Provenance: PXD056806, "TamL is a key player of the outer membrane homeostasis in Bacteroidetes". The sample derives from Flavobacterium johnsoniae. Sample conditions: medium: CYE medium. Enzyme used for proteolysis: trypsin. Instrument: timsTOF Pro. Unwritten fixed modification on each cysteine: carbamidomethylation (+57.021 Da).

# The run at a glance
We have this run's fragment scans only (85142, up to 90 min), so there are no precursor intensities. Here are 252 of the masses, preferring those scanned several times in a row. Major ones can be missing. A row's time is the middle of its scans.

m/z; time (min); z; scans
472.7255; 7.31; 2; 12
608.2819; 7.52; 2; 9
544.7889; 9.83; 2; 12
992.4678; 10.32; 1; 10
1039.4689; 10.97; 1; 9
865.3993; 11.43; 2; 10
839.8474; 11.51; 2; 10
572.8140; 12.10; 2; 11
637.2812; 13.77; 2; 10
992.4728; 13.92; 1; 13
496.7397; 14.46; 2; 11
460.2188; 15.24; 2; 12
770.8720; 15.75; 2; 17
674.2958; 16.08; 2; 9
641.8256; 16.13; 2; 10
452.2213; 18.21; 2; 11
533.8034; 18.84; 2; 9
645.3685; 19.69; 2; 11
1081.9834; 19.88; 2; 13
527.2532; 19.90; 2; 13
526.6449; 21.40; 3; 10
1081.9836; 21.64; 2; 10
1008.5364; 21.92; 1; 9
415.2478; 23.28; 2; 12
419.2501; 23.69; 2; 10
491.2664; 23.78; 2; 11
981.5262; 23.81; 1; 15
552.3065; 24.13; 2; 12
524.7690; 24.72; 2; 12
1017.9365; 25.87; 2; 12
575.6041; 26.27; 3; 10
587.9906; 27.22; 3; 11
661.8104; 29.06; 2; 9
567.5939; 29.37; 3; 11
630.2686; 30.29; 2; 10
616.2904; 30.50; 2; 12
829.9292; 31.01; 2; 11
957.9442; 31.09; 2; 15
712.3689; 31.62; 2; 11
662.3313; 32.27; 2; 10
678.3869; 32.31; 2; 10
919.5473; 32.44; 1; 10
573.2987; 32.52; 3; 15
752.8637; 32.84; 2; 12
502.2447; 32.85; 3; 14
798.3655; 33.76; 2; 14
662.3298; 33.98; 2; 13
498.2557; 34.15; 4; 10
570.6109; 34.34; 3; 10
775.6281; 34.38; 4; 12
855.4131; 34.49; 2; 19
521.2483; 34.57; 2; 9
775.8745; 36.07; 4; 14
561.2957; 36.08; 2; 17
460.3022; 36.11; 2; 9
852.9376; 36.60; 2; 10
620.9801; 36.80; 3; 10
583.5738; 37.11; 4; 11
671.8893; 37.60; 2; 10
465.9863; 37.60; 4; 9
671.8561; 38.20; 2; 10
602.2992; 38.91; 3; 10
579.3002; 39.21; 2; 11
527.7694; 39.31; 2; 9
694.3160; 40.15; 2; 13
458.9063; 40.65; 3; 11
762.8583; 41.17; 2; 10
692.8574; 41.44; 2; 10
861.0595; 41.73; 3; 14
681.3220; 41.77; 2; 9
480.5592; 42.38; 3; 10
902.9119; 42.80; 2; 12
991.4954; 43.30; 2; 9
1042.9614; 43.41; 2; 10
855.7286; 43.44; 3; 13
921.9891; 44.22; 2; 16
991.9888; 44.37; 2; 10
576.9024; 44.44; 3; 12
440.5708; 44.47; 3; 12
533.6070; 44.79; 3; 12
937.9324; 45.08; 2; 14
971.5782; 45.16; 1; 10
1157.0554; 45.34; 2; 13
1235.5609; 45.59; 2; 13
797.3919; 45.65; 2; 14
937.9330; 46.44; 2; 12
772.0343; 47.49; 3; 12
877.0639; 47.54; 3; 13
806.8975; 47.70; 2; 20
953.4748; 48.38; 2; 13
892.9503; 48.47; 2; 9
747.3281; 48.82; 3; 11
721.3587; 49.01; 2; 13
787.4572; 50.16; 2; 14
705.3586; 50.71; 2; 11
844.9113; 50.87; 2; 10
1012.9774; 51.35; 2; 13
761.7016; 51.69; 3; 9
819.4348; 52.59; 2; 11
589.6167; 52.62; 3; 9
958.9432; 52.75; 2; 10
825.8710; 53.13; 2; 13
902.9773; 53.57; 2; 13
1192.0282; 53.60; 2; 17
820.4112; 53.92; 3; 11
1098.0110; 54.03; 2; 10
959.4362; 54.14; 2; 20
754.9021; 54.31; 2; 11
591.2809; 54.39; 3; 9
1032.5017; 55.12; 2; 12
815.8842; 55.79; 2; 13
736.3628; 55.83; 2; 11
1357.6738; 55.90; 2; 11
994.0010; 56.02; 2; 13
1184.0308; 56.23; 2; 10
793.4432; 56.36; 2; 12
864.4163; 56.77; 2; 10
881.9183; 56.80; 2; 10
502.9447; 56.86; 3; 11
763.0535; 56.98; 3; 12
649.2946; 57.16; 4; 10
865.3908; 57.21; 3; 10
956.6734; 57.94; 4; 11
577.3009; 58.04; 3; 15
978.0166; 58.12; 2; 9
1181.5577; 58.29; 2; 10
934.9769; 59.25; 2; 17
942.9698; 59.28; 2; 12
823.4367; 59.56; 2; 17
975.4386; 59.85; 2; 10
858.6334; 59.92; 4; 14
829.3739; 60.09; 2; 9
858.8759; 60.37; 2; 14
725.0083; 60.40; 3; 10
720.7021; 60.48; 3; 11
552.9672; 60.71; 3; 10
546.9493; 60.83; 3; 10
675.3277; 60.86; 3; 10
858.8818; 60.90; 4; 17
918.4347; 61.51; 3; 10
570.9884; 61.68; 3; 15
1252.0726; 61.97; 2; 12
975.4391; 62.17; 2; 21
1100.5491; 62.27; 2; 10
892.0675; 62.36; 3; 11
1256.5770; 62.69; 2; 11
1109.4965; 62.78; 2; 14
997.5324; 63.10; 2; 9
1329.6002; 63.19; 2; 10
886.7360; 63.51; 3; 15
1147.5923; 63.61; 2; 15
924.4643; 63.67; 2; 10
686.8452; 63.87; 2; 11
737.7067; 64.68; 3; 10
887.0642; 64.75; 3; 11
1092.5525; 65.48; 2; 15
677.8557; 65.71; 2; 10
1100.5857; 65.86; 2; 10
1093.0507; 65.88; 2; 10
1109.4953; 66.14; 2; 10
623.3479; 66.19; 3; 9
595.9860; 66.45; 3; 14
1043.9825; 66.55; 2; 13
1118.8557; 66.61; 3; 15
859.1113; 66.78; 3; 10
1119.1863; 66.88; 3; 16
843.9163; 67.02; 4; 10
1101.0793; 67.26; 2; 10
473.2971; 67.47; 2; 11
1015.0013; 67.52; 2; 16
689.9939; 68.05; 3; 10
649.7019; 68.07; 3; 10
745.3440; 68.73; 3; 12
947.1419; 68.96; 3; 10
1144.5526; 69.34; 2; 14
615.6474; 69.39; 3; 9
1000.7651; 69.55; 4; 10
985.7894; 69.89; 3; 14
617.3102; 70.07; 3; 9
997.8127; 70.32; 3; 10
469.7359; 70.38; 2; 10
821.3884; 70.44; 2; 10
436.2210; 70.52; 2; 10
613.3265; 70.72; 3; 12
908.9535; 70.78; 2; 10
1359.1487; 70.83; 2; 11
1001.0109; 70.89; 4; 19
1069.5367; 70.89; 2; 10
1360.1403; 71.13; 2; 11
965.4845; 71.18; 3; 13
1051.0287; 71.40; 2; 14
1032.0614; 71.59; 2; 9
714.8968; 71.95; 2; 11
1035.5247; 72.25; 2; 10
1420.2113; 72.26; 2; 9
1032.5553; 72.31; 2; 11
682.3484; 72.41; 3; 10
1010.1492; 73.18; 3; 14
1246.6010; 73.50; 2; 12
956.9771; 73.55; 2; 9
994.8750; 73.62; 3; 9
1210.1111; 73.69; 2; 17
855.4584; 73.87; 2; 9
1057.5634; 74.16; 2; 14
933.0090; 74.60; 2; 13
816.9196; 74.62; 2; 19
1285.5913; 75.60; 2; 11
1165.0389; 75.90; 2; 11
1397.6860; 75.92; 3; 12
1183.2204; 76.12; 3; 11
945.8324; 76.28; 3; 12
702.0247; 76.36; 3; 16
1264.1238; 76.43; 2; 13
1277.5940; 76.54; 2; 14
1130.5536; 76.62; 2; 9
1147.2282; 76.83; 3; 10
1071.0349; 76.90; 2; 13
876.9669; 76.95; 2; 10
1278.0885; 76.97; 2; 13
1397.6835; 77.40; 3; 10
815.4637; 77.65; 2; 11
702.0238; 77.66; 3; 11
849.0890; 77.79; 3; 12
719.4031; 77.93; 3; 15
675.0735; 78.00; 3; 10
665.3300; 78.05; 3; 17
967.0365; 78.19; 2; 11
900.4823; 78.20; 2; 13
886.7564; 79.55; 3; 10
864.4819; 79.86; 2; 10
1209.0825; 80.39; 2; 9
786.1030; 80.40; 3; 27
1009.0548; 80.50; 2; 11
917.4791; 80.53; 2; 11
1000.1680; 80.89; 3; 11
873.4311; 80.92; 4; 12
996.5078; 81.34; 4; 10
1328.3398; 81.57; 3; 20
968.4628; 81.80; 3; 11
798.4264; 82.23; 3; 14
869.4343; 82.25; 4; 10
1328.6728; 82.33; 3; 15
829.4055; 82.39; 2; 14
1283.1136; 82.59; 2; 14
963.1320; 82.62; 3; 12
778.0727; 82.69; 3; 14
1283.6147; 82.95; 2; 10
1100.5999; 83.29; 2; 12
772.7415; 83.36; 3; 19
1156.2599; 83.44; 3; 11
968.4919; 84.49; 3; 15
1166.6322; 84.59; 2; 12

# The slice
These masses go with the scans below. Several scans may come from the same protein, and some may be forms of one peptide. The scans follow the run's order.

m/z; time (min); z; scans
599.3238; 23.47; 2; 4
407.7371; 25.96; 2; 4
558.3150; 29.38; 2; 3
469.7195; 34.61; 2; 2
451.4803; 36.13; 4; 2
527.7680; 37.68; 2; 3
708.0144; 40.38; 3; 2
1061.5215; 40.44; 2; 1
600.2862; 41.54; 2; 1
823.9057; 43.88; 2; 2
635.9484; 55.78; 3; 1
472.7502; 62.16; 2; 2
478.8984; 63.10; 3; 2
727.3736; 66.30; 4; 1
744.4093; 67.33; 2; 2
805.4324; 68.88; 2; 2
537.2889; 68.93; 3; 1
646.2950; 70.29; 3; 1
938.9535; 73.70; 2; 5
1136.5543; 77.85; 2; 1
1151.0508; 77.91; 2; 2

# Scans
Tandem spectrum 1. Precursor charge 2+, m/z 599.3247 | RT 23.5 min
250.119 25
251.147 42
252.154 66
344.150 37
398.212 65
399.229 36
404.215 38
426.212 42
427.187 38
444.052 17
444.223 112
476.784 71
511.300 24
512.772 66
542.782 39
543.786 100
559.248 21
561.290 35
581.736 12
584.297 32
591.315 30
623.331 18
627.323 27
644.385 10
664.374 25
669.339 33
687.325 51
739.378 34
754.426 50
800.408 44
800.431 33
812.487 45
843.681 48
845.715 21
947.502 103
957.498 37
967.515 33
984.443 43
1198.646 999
Peak assignments: y(4) (444.223) | y(5) (559.248) | y(7) (800.431) | y(8) (947.502) | y(9) 2+ (542.782) | b(2) (251.147) | b(3) (398.212) | b(4) (511.300) | b(6) (754.426) | y(4)-H2O (426.212) | y(4)-NH3 (427.187) | y(6)-H2O (669.339)
Leading candidate: LHFIKDPDGR (prob. 0.99)

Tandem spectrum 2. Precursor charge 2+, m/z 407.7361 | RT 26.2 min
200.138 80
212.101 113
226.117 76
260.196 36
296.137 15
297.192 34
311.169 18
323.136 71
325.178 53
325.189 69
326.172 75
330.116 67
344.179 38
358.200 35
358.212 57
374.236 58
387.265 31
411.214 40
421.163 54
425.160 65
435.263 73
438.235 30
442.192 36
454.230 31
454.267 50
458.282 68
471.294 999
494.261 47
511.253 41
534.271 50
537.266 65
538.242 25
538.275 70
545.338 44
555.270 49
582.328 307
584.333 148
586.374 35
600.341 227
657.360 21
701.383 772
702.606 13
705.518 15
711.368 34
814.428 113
Peak assignments: y(2) (260.196) | y(3) (374.236) | y(4) (471.294) | y(5) (600.341) | y(6) (701.383) | b(3) (344.179) | b(5) (555.270) | y(4)-NH3 (454.267) | y(5)-H2O (582.328) | b(3)-H2O (326.172) | b(5)-H2O (537.266) | b(5)-NH3 (538.242) | int(PN) (212.101) | int(TEPN) (442.192) | int(EPNL) (454.230)
Leading candidate: LTEPNLK (prob. 0.35); LTPENLK (prob. 0.10)
The order of two neighbouring residues is in doubt.

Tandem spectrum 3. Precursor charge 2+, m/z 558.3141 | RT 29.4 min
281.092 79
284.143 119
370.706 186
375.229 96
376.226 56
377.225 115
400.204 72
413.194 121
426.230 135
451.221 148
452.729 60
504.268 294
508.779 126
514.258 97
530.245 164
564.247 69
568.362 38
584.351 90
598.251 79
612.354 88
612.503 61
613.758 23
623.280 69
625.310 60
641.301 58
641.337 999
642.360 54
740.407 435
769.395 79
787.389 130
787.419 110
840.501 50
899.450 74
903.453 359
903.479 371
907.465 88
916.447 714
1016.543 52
Peak assignments: y(3) (375.229) | y(4) (504.268) | y(5) (641.337) | y(6) (740.407) | y(6) 2+ (370.706) | y(7) (903.479) | y(8) (1016.543) | y(8) 2+ (508.779) | b(3) (376.226) | b(5) (612.354)
Leading candidate: VLYVHESIR (prob. 0.99)

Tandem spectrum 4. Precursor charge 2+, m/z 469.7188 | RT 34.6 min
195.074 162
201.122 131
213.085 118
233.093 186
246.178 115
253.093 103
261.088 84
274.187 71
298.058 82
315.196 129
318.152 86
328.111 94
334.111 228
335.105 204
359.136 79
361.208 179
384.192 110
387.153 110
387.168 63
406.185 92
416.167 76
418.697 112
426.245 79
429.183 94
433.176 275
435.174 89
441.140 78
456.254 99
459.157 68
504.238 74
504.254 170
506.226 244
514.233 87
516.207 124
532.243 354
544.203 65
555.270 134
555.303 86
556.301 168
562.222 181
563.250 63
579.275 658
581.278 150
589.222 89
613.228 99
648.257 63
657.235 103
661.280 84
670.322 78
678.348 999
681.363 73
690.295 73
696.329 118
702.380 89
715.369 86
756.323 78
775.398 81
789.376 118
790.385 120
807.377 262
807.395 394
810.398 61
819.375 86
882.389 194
Peak assignments: y(2) (246.178) | y(3) (361.208) | y(5) (579.275) | y(6) (678.348) | y(7) (807.395) | b(2) (261.088) | y(7)-H2O (789.376) | b(4)-H2O (429.183) | a(2) (233.093) | int(VSMD) (433.176) | y(7)-H2O isotope (790.385)
Leading candidate: MEVSMDVK (prob. 0.99)

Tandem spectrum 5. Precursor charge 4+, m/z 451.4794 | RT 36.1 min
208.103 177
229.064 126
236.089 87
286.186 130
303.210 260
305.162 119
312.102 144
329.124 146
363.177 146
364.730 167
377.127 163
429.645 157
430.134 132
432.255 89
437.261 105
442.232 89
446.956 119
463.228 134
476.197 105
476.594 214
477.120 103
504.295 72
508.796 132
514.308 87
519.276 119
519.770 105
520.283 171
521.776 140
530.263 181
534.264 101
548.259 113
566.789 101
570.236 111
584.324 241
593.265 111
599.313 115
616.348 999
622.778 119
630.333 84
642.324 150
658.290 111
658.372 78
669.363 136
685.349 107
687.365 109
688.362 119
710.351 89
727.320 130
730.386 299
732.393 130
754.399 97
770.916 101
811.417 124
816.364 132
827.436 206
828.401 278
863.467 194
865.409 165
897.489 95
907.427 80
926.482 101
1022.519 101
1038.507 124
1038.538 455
Peak assignments: y(2) (303.210) | y(3) (432.255) | y(5) (616.348) | y(6) (730.386) | y(7) (827.436) | y(9) (1038.538) | y(9) 2+ (519.770) | y(13) 2+ (770.916) | b(3) (377.127) | y(2)-NH3 (286.186) | y(5)-NH3 (599.313) | int(PSEK) (442.232)
Leading candidate: MMNFIKPNPNPSEKR (prob. 0.99)

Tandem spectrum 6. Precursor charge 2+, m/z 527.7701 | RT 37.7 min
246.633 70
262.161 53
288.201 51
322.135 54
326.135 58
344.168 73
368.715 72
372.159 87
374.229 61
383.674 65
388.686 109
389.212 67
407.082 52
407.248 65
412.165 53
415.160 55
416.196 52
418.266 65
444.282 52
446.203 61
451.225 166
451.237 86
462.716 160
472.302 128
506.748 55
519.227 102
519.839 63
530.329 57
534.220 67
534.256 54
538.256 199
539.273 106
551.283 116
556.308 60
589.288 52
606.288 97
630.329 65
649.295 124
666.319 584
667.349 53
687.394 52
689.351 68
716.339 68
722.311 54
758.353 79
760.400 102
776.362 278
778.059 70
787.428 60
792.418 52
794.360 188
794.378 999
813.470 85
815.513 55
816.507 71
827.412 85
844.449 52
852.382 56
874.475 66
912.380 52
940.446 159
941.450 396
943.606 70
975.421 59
Peak assignments: y(3) (451.225) | y(4) (538.256) | y(5) (666.319) | y(6) (794.378) | y(7) (941.450) | b(3) (389.212) | y(5)-NH3 (649.295) | y(6)-H2O (776.362) | y(6)-H2O 2+ (388.686) | y(7)-NH3 2+ (462.716)
Leading candidate: LFQQSFER (prob. 0.99)

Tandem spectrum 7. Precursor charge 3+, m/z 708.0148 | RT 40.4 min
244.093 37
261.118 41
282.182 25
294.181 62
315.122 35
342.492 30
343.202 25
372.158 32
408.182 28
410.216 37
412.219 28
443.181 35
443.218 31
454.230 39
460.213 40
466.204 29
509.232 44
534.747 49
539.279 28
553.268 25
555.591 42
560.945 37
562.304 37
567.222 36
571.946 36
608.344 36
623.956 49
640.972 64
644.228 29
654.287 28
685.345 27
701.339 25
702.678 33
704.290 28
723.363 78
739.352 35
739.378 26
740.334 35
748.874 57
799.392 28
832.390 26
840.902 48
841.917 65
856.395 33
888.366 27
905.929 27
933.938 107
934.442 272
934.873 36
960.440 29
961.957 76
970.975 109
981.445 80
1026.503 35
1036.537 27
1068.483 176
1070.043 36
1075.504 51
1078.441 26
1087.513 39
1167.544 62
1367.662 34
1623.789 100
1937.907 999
Peak assignments: y(2) (294.181) | y(5) (608.344) | y(6) (723.363) | y(8) (981.445) | y(9) (1068.483) | y(9) 2+ (534.747) | y(10) (1167.544) | y(12) (1367.662) | y(14) (1623.789) | y(15) 2+ (840.902) | y(17) 2+ (933.938) | y(18) (1937.907) | y(13)-H2O 2+ (739.352) | y(15)-NH3 2+ (832.390) | y(18)-H2O 2+ (960.440) | b(11)-H2O (1036.537) | b(18)-H2O 2+ (905.929) | int(GEG) (244.093)
Leading candidate: ALAGEGQQTVVSEEDKADFK (prob. 0.99)

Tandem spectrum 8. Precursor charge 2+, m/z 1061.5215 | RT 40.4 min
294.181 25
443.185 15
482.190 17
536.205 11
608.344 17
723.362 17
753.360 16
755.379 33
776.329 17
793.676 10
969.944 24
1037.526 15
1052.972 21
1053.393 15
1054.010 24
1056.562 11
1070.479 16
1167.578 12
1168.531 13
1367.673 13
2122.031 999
The same neutral mass as scan 7, at another charge and at about the same time. Shared peaks include that scan's y(2), y(5), y(6) and y(12).
Peak assignments: y(2) (294.181) | y(5) (608.344) | y(6) (723.362) | y(12) (1367.673) | b(8) (755.379) | b(11)-NH3 (1037.526) | precursor (2122.031)
Leading candidate: ALAGEGQQTVVSEEDKADFK (prob. 0.60)

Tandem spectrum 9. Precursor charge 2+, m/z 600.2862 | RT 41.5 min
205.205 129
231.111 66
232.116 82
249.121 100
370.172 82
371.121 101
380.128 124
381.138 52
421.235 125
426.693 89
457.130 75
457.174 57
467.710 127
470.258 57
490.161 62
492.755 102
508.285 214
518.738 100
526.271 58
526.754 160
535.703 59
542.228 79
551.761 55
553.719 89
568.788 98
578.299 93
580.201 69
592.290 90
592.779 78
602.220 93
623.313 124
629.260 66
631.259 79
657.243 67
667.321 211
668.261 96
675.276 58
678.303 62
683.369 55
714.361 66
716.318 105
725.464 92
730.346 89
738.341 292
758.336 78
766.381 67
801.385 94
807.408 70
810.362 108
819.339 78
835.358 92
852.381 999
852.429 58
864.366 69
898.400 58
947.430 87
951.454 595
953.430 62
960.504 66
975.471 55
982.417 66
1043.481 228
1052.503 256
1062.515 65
Peak assignments: y(4) (508.285) | y(5) (623.313) | y(6) (738.341) | y(7) (852.381) | y(7) 2+ (426.693) | y(8) (951.454) | y(9) (1052.503) | y(9) 2+ (526.754) | b(2) (249.121) | y(7)-NH3 (835.358) | y(8)-NH3 2+ (467.710) | b(2)-H2O (231.111)
Leading candidate: FTVNDDYAVR (prob. 0.99)

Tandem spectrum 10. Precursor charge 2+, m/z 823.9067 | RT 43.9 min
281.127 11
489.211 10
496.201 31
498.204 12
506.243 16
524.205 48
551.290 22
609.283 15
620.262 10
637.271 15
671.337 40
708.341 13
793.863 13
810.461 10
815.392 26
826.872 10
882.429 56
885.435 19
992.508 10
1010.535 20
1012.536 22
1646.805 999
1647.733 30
Peak assignments: y(6) (671.337) | y(8) (882.429) | y(9) (1010.535) | b(4) (524.205) | y(9)-H2O (992.508) | b(5)-NH3 (620.262) | a(4) (496.201) | precursor-NH3 2+ (815.392) | precursor (1646.805)
Leading candidate: MMNFIKPNPNPSEK (prob. 0.90)

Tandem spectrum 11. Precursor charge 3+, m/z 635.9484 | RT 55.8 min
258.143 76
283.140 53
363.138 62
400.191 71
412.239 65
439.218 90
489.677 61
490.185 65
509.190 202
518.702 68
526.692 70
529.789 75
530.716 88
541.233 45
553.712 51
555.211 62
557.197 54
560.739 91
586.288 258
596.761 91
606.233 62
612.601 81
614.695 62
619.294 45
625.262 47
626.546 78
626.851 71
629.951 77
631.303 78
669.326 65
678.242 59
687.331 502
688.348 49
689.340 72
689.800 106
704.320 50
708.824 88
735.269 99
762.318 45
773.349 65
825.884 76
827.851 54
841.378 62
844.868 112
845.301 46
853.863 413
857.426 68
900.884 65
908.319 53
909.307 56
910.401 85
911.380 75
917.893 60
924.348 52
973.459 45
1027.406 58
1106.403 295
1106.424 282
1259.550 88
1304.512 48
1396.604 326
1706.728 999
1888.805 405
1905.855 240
Peak assignments: y(3) (439.218) | y(4) (586.288) | y(5) (687.331) | y(7) (857.426) | y(11) (1259.550) | y(12) (1396.604) | y(14) (1706.728) | y(14) 2+ (853.863) | y(15) 2+ (917.893) | b(6) (762.318) | b(10) (1106.424) | b(10) 2+ (553.712) | y(2)-H2O (258.143) | y(5)-H2O (669.326) | y(12)-H2O 2+ (689.800) | y(14)-H2O 2+ (844.868) | precursor-H2O 3+ (629.951)
Leading candidate: AQYFHDDGDGITFYEK (prob. 0.99)

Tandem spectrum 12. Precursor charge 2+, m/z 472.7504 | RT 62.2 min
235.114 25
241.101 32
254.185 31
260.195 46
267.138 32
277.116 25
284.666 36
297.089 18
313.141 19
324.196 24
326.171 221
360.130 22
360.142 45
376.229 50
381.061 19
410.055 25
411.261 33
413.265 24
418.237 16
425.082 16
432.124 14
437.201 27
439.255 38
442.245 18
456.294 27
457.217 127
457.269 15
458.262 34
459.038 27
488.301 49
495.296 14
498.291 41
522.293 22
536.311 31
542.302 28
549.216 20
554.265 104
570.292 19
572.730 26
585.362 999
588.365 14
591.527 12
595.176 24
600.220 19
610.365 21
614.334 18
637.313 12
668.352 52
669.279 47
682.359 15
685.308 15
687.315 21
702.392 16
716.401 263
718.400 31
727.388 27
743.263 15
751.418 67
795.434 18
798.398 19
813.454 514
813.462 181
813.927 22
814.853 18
Peak assignments: y(2) (260.195) | y(4) (488.301) | y(5) (585.362) | y(6) (716.401) | y(7) (813.454) | b(3) (360.142) | b(6) (685.308) | b(7) (798.398) | y(5)-NH3 2+ (284.666) | y(7)-H2O (795.434) | int(PID) (326.171) | int(PIDL) (439.255) | int(PMPID) (554.265)
Leading candidate: MPMPIDLK (prob. 0.99)

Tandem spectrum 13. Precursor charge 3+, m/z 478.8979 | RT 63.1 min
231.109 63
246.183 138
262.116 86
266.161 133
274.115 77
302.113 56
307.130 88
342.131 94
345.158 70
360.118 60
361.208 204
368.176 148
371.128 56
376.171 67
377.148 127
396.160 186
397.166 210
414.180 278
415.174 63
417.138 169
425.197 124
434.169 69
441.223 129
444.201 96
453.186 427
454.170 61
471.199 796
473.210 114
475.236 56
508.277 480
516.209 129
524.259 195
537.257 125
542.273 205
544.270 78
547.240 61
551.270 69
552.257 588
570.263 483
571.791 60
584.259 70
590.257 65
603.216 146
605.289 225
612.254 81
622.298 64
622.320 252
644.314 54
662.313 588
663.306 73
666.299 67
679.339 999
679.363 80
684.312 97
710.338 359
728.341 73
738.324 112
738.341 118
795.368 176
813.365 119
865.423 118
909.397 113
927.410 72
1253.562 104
Peak assignments: y(2) (246.183) | y(3) (361.208) | y(4) (508.277) | y(5) (622.320) | y(6) (679.339) | y(7) (865.423) | b(3) (414.180) | b(4) (471.199) | b(5) (570.263) | b(7) (813.365) | b(8) (927.410) | y(5)-NH3 (605.289) | y(6)-NH3 (662.313) | y(11)-H2O 2+ (644.314) | b(3)-H2O (396.160) | b(4)-H2O (453.186) | b(5)-H2O (552.257) | b(6)-H2O (738.341) | b(7)-H2O (795.368) | b(8)-H2O (909.397) | a(5) (542.273) | int(NFD) (377.148) | int(GNFD) (434.169) | int(FHGV) (441.223)
Leading candidate: EFHGVWGNFDVK (prob. 0.99)

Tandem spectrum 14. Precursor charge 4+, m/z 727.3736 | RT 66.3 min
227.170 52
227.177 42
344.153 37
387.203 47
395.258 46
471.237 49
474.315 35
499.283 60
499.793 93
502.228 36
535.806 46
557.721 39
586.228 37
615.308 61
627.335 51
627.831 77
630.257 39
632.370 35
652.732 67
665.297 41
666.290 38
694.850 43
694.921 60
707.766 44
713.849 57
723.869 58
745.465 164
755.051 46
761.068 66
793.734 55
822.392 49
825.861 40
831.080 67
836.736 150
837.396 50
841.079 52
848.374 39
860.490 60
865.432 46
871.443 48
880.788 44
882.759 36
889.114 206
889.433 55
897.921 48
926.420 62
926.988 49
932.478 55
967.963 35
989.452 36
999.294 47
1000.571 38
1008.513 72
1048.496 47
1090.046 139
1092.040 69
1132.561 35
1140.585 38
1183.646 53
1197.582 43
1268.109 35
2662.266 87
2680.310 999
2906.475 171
Peak assignments: y(5) (632.370) | y(6) (745.465) | y(7) (860.490) | y(8) 2+ (499.283) | y(16) 2+ (926.988) | y(17) 2+ (1008.513) | y(18) 2+ (1090.046) | y(19) 2+ (1140.585) | y(20) 2+ (1197.582) | y(21) 3+ (836.736) | y(23) (2680.310) | b(2) (227.177) | b(6) (627.335) | y(23)-H2O (2662.266) | precursor (2906.475) | int(LLC) (387.203)
Leading candidate: LIATNNTYYLNKEDANAHDILLCVK (prob. 0.90)

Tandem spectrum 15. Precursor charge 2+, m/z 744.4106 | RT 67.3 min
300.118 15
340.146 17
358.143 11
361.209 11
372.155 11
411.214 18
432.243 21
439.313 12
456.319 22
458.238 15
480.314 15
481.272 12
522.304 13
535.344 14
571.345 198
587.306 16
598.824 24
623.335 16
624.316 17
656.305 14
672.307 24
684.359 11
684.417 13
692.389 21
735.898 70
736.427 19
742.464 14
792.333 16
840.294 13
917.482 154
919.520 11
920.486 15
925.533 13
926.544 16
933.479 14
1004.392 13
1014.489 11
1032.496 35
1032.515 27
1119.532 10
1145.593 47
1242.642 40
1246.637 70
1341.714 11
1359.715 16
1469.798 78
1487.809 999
Peak assignments: y(3) (361.209) | y(4) (432.243) | y(9) (917.482) | y(10) (1032.496) | y(11) (1145.593) | y(12) (1246.637) | y(13) (1359.715) | b(4) (456.319) | b(5) (571.345) | b(9) (925.533) | b(12) (1242.642) | b(13) (1341.714) | y(10)-H2O (1014.489) | precursor-NH3 2+ (735.898) | precursor (1487.809) | int(DPS) (300.118)
Leading candidate: KITIDPSGLMADVK (prob. 0.99)

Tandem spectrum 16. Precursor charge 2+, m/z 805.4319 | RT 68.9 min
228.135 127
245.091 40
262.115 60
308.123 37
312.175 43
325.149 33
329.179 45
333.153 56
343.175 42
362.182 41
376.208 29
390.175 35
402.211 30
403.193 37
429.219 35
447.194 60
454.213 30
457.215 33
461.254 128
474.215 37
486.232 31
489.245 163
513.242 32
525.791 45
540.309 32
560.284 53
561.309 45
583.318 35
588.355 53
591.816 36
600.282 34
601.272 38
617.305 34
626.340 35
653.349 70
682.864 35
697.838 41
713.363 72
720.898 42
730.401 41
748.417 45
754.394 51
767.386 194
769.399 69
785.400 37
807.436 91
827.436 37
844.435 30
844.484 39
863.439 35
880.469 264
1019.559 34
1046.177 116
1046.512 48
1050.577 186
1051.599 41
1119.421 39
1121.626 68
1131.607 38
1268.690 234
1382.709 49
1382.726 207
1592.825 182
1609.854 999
Peak assignments: y(2) (312.175) | y(5) (653.349) | y(6) (767.386) | y(7) (880.469) | y(9) (1050.577) | y(9) 2+ (525.791) | y(10) (1121.626) | y(10) 2+ (561.309) | y(11) (1268.690) | y(12) (1382.726) | y(13) 2+ (748.417) | b(2) (228.135) | b(4) (489.245) | b(5) (560.284) | b(6) (617.305) | b(7) (730.401) | y(7)-NH3 (863.439) | y(11)-NH3 2+ (626.340) | b(3)-NH3 (325.149) | b(6)-NH3 (600.282) | b(7)-NH3 (713.363) | a(4) (461.254) | precursor (1609.854) | int(NFAG) (390.175)
Leading candidate: NLNFAGIINNVQHR (prob. 0.99)

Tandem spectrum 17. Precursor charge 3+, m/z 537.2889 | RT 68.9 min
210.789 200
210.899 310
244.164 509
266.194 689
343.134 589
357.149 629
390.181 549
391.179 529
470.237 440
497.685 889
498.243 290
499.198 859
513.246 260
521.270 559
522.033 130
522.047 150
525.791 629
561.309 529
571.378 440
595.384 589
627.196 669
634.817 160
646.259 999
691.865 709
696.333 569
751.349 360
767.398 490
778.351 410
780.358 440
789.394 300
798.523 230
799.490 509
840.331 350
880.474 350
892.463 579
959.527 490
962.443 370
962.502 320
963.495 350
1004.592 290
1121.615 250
The same neutral mass as scan 16, at another charge and at about the same time. Recurring here: that scan's y(6), y(7), y(9) 2+, y(10) and y(10) 2+.
Peak assignments: y(6) (767.398) | y(7) (880.474) | y(9) 2+ (525.791) | y(10) (1121.615) | y(10) 2+ (561.309) | y(12) 2+ (691.865)
Leading candidate: NLNFAGIINNVQHR (prob. 0.90)

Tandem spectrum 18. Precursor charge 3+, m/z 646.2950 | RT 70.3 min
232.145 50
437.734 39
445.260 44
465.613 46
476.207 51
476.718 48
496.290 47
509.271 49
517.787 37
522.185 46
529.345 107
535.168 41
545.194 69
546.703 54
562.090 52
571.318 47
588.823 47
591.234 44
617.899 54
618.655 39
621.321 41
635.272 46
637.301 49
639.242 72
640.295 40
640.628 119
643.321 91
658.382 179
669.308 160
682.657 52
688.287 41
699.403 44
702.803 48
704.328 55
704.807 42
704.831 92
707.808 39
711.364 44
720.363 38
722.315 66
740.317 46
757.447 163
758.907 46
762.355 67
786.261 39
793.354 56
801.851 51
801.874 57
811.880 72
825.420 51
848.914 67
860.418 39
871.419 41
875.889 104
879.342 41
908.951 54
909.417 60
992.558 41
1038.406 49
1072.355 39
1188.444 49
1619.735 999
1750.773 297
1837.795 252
Peak assignments: y(2) (232.145) | y(4) (445.260) | y(12) 2+ (704.328) | y(14) (1619.735) | y(15) (1750.773) | y(15) 2+ (875.889) | y(16) (1837.795) | b(6) (643.321) | b(8) (871.419) | y(14)-NH3 2+ (801.851) | b(7)-H2O (740.317) | precursor-H2O 3+ (640.295) | precursor-NH3 3+ (640.628) | int(PDIDID) (669.308) | y(12) 2+ isotope (704.831)
Leading candidate: VSMPDIDIDFDDEGRGR (prob. 0.99)

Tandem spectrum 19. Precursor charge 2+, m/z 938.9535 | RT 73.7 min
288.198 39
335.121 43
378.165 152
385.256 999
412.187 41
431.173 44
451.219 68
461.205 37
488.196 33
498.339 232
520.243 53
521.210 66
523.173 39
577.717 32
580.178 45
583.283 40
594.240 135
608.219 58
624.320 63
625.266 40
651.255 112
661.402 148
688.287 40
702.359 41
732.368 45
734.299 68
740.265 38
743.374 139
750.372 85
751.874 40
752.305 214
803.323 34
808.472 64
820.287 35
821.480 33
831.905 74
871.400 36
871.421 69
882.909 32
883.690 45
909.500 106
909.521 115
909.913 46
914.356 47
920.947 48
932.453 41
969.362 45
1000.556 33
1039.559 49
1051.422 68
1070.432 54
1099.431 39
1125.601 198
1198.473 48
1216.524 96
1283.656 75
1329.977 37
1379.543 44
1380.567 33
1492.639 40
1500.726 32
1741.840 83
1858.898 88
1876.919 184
Peak assignments: y(2) (288.198) | y(3) (385.256) | y(4) (498.339) | y(5) (661.402) | y(6) (808.472) | y(7) (909.521) | y(9) (1125.601) | y(11) (1283.656) | y(13) 2+ (750.372) | y(14) 2+ (831.905) | b(3) (378.165) | b(5) (594.240) | b(6) (651.255) | b(7) (752.305) | b(12) (1379.543) | b(13) (1492.639) | b(4)-H2O (461.205) | b(7)-H2O (734.299) | b(10)-H2O (1051.422) | b(11)-H2O (1198.473) | int(TFY) (412.187)
Leading candidate: VDYTDGTSETFYIPLR (prob. 0.99)

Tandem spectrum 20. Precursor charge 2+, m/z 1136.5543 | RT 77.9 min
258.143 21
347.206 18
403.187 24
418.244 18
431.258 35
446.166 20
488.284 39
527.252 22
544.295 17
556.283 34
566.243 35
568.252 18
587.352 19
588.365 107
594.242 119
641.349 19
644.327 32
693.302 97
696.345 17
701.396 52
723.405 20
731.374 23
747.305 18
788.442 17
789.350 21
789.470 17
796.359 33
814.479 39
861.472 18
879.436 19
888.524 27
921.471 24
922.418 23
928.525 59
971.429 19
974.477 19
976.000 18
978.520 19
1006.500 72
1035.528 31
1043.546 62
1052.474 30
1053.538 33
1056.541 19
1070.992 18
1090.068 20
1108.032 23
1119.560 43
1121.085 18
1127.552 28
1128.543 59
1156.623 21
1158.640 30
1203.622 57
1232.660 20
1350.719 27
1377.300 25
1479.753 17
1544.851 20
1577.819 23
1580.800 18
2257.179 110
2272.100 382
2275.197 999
Peak assignments: y(6) (588.365) | y(8) (788.442) | y(12) (1203.622) | y(17) 2+ (921.471) | y(19) 2+ (1035.528) | b(5) (594.242) | b(6) (693.302) | b(8) (922.418) | y(14)-NH3 2+ (731.374) | b(9)-NH3 (1052.474) | a(5) (566.243) | precursor-H2O 2+ (1127.552) | precursor (2272.100)
Leading candidate: DSDLYVTQFDNSVAESAGLLK (prob. 0.90)

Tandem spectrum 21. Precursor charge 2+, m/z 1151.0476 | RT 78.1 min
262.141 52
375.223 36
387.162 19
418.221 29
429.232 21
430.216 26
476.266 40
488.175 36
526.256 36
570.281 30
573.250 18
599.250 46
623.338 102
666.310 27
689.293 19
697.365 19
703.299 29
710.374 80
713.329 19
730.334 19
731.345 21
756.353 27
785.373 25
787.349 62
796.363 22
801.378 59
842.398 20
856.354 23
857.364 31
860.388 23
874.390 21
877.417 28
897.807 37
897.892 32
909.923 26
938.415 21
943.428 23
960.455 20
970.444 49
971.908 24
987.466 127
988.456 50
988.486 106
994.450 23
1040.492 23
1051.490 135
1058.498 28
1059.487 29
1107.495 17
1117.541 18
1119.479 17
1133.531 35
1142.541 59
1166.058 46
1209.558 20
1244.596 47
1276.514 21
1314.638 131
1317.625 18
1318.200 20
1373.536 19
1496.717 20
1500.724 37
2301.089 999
Peak assignments: y(2) (262.141) | y(3) (375.223) | y(4) (476.266) | y(5) (623.338) | y(6) (710.374) | y(11) (1314.638) | y(12) (1500.724) | y(16) 2+ (994.450) | b(4) (429.232) | b(6) (730.334) | b(7) (801.378) | b(8) (987.466) | b(9) (1058.498) | y(8)-NH3 (970.444) | b(5)-H2O (526.256) | b(9)-H2O (1040.492) | precursor-NH3 2+ (1142.541) | precursor (2301.089) | int(DDWA) (488.175)
Leading candidate: TVLDDWAWAQQNYSFTIDK (prob. 0.99)

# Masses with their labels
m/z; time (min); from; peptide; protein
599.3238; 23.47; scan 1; LHFIKDPDGR; Peptidase family M1, membrane alanine aminopeptidase (A5FKP8)
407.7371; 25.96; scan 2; LTEPNLK (only a guess); -
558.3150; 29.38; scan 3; VLYVHESIR; Aldehyde dehydrogenase (A5FA99)
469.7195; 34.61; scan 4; MEVSMDVK; Peptidase family M1, membrane alanine aminopeptidase (A5FKP8)
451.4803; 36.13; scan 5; MMNFIKPNPNPSEKR; Peptidase family M1, membrane alanine aminopeptidase (A5FKP8)
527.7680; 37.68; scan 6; LFQQSFER; ATP-dependent DNA helicase RecQ (A0A1M5KKP0)
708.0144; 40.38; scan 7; ALAGEGQQTVVSEEDKADFK; DNA polymerase III subunit alpha (A5FKC9)
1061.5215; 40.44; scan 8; ALAGEGQQTVVSEEDKADFK (uncertain); DNA polymerase III subunit alpha (A5FKC9), if the peptide is right
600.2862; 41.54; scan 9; FTVNDDYAVR; DNA polymerase III subunit alpha (A5FKC9)
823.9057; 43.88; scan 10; MMNFIKPNPNPSEK; Peptidase family M1, membrane alanine aminopeptidase (A5FKP8)
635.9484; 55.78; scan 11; AQYFHDDGDGITFYEK; DNA polymerase III subunit alpha (A5FKC9)
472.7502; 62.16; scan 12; MPMPIDLK; Peptidase family M1, membrane alanine aminopeptidase (A5FKP8)
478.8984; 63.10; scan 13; EFHGVWGNFDVK; Peptidase family M1, membrane alanine aminopeptidase (A5FKP8)
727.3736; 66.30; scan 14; LIATNNTYYLNKEDANAHDILLCVK; DNA polymerase III subunit alpha (A5FKC9)
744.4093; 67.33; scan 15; KITIDPSGLMADVK; Peptidase family M1, membrane alanine aminopeptidase (A5FKP8)
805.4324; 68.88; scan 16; NLNFAGIINNVQHR; DNA polymerase III subunit alpha (A5FKC9)
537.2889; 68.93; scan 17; NLNFAGIINNVQHR; DNA polymerase III subunit alpha (A5FKC9)
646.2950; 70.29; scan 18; VSMPDIDIDFDDEGRGR; DNA polymerase III subunit alpha (A5FKC9)
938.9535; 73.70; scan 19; VDYTDGTSETFYIPLR; Peptidase family M1, membrane alanine aminopeptidase (A5FKP8)
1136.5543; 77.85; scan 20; DSDLYVTQFDNSVAESAGLLK; DNA polymerase III subunit alpha (A5FKC9)
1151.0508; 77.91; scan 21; TVLDDWAWAQQNYSFTIDK; Peptidase family M1, membrane alanine aminopeptidase (A5FKP8)

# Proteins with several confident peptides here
- Scans 1, 4, 5, 10, 12, 13, 15, 19 and 21: 9 peptides of Peptidase family M1, membrane alanine aminopeptidase (Fjoh_1191, A5FKP8). These scans cover residues 47-54, 96-105, 222-233, 554-611 and 618-631 of its 640 residues.
- Scans 7, 9, 11, 14, 16, 17, 18 and 20: 7 peptides of DNA polymerase III subunit alpha (Fjoh_1310, A5FKC9). These scans cover residues 238-257, 475-499, 685-701, 839-859, 1118-1127, 1191-1206 and 1295-1308 of its 1510 residues. Scan 8 may belong here too.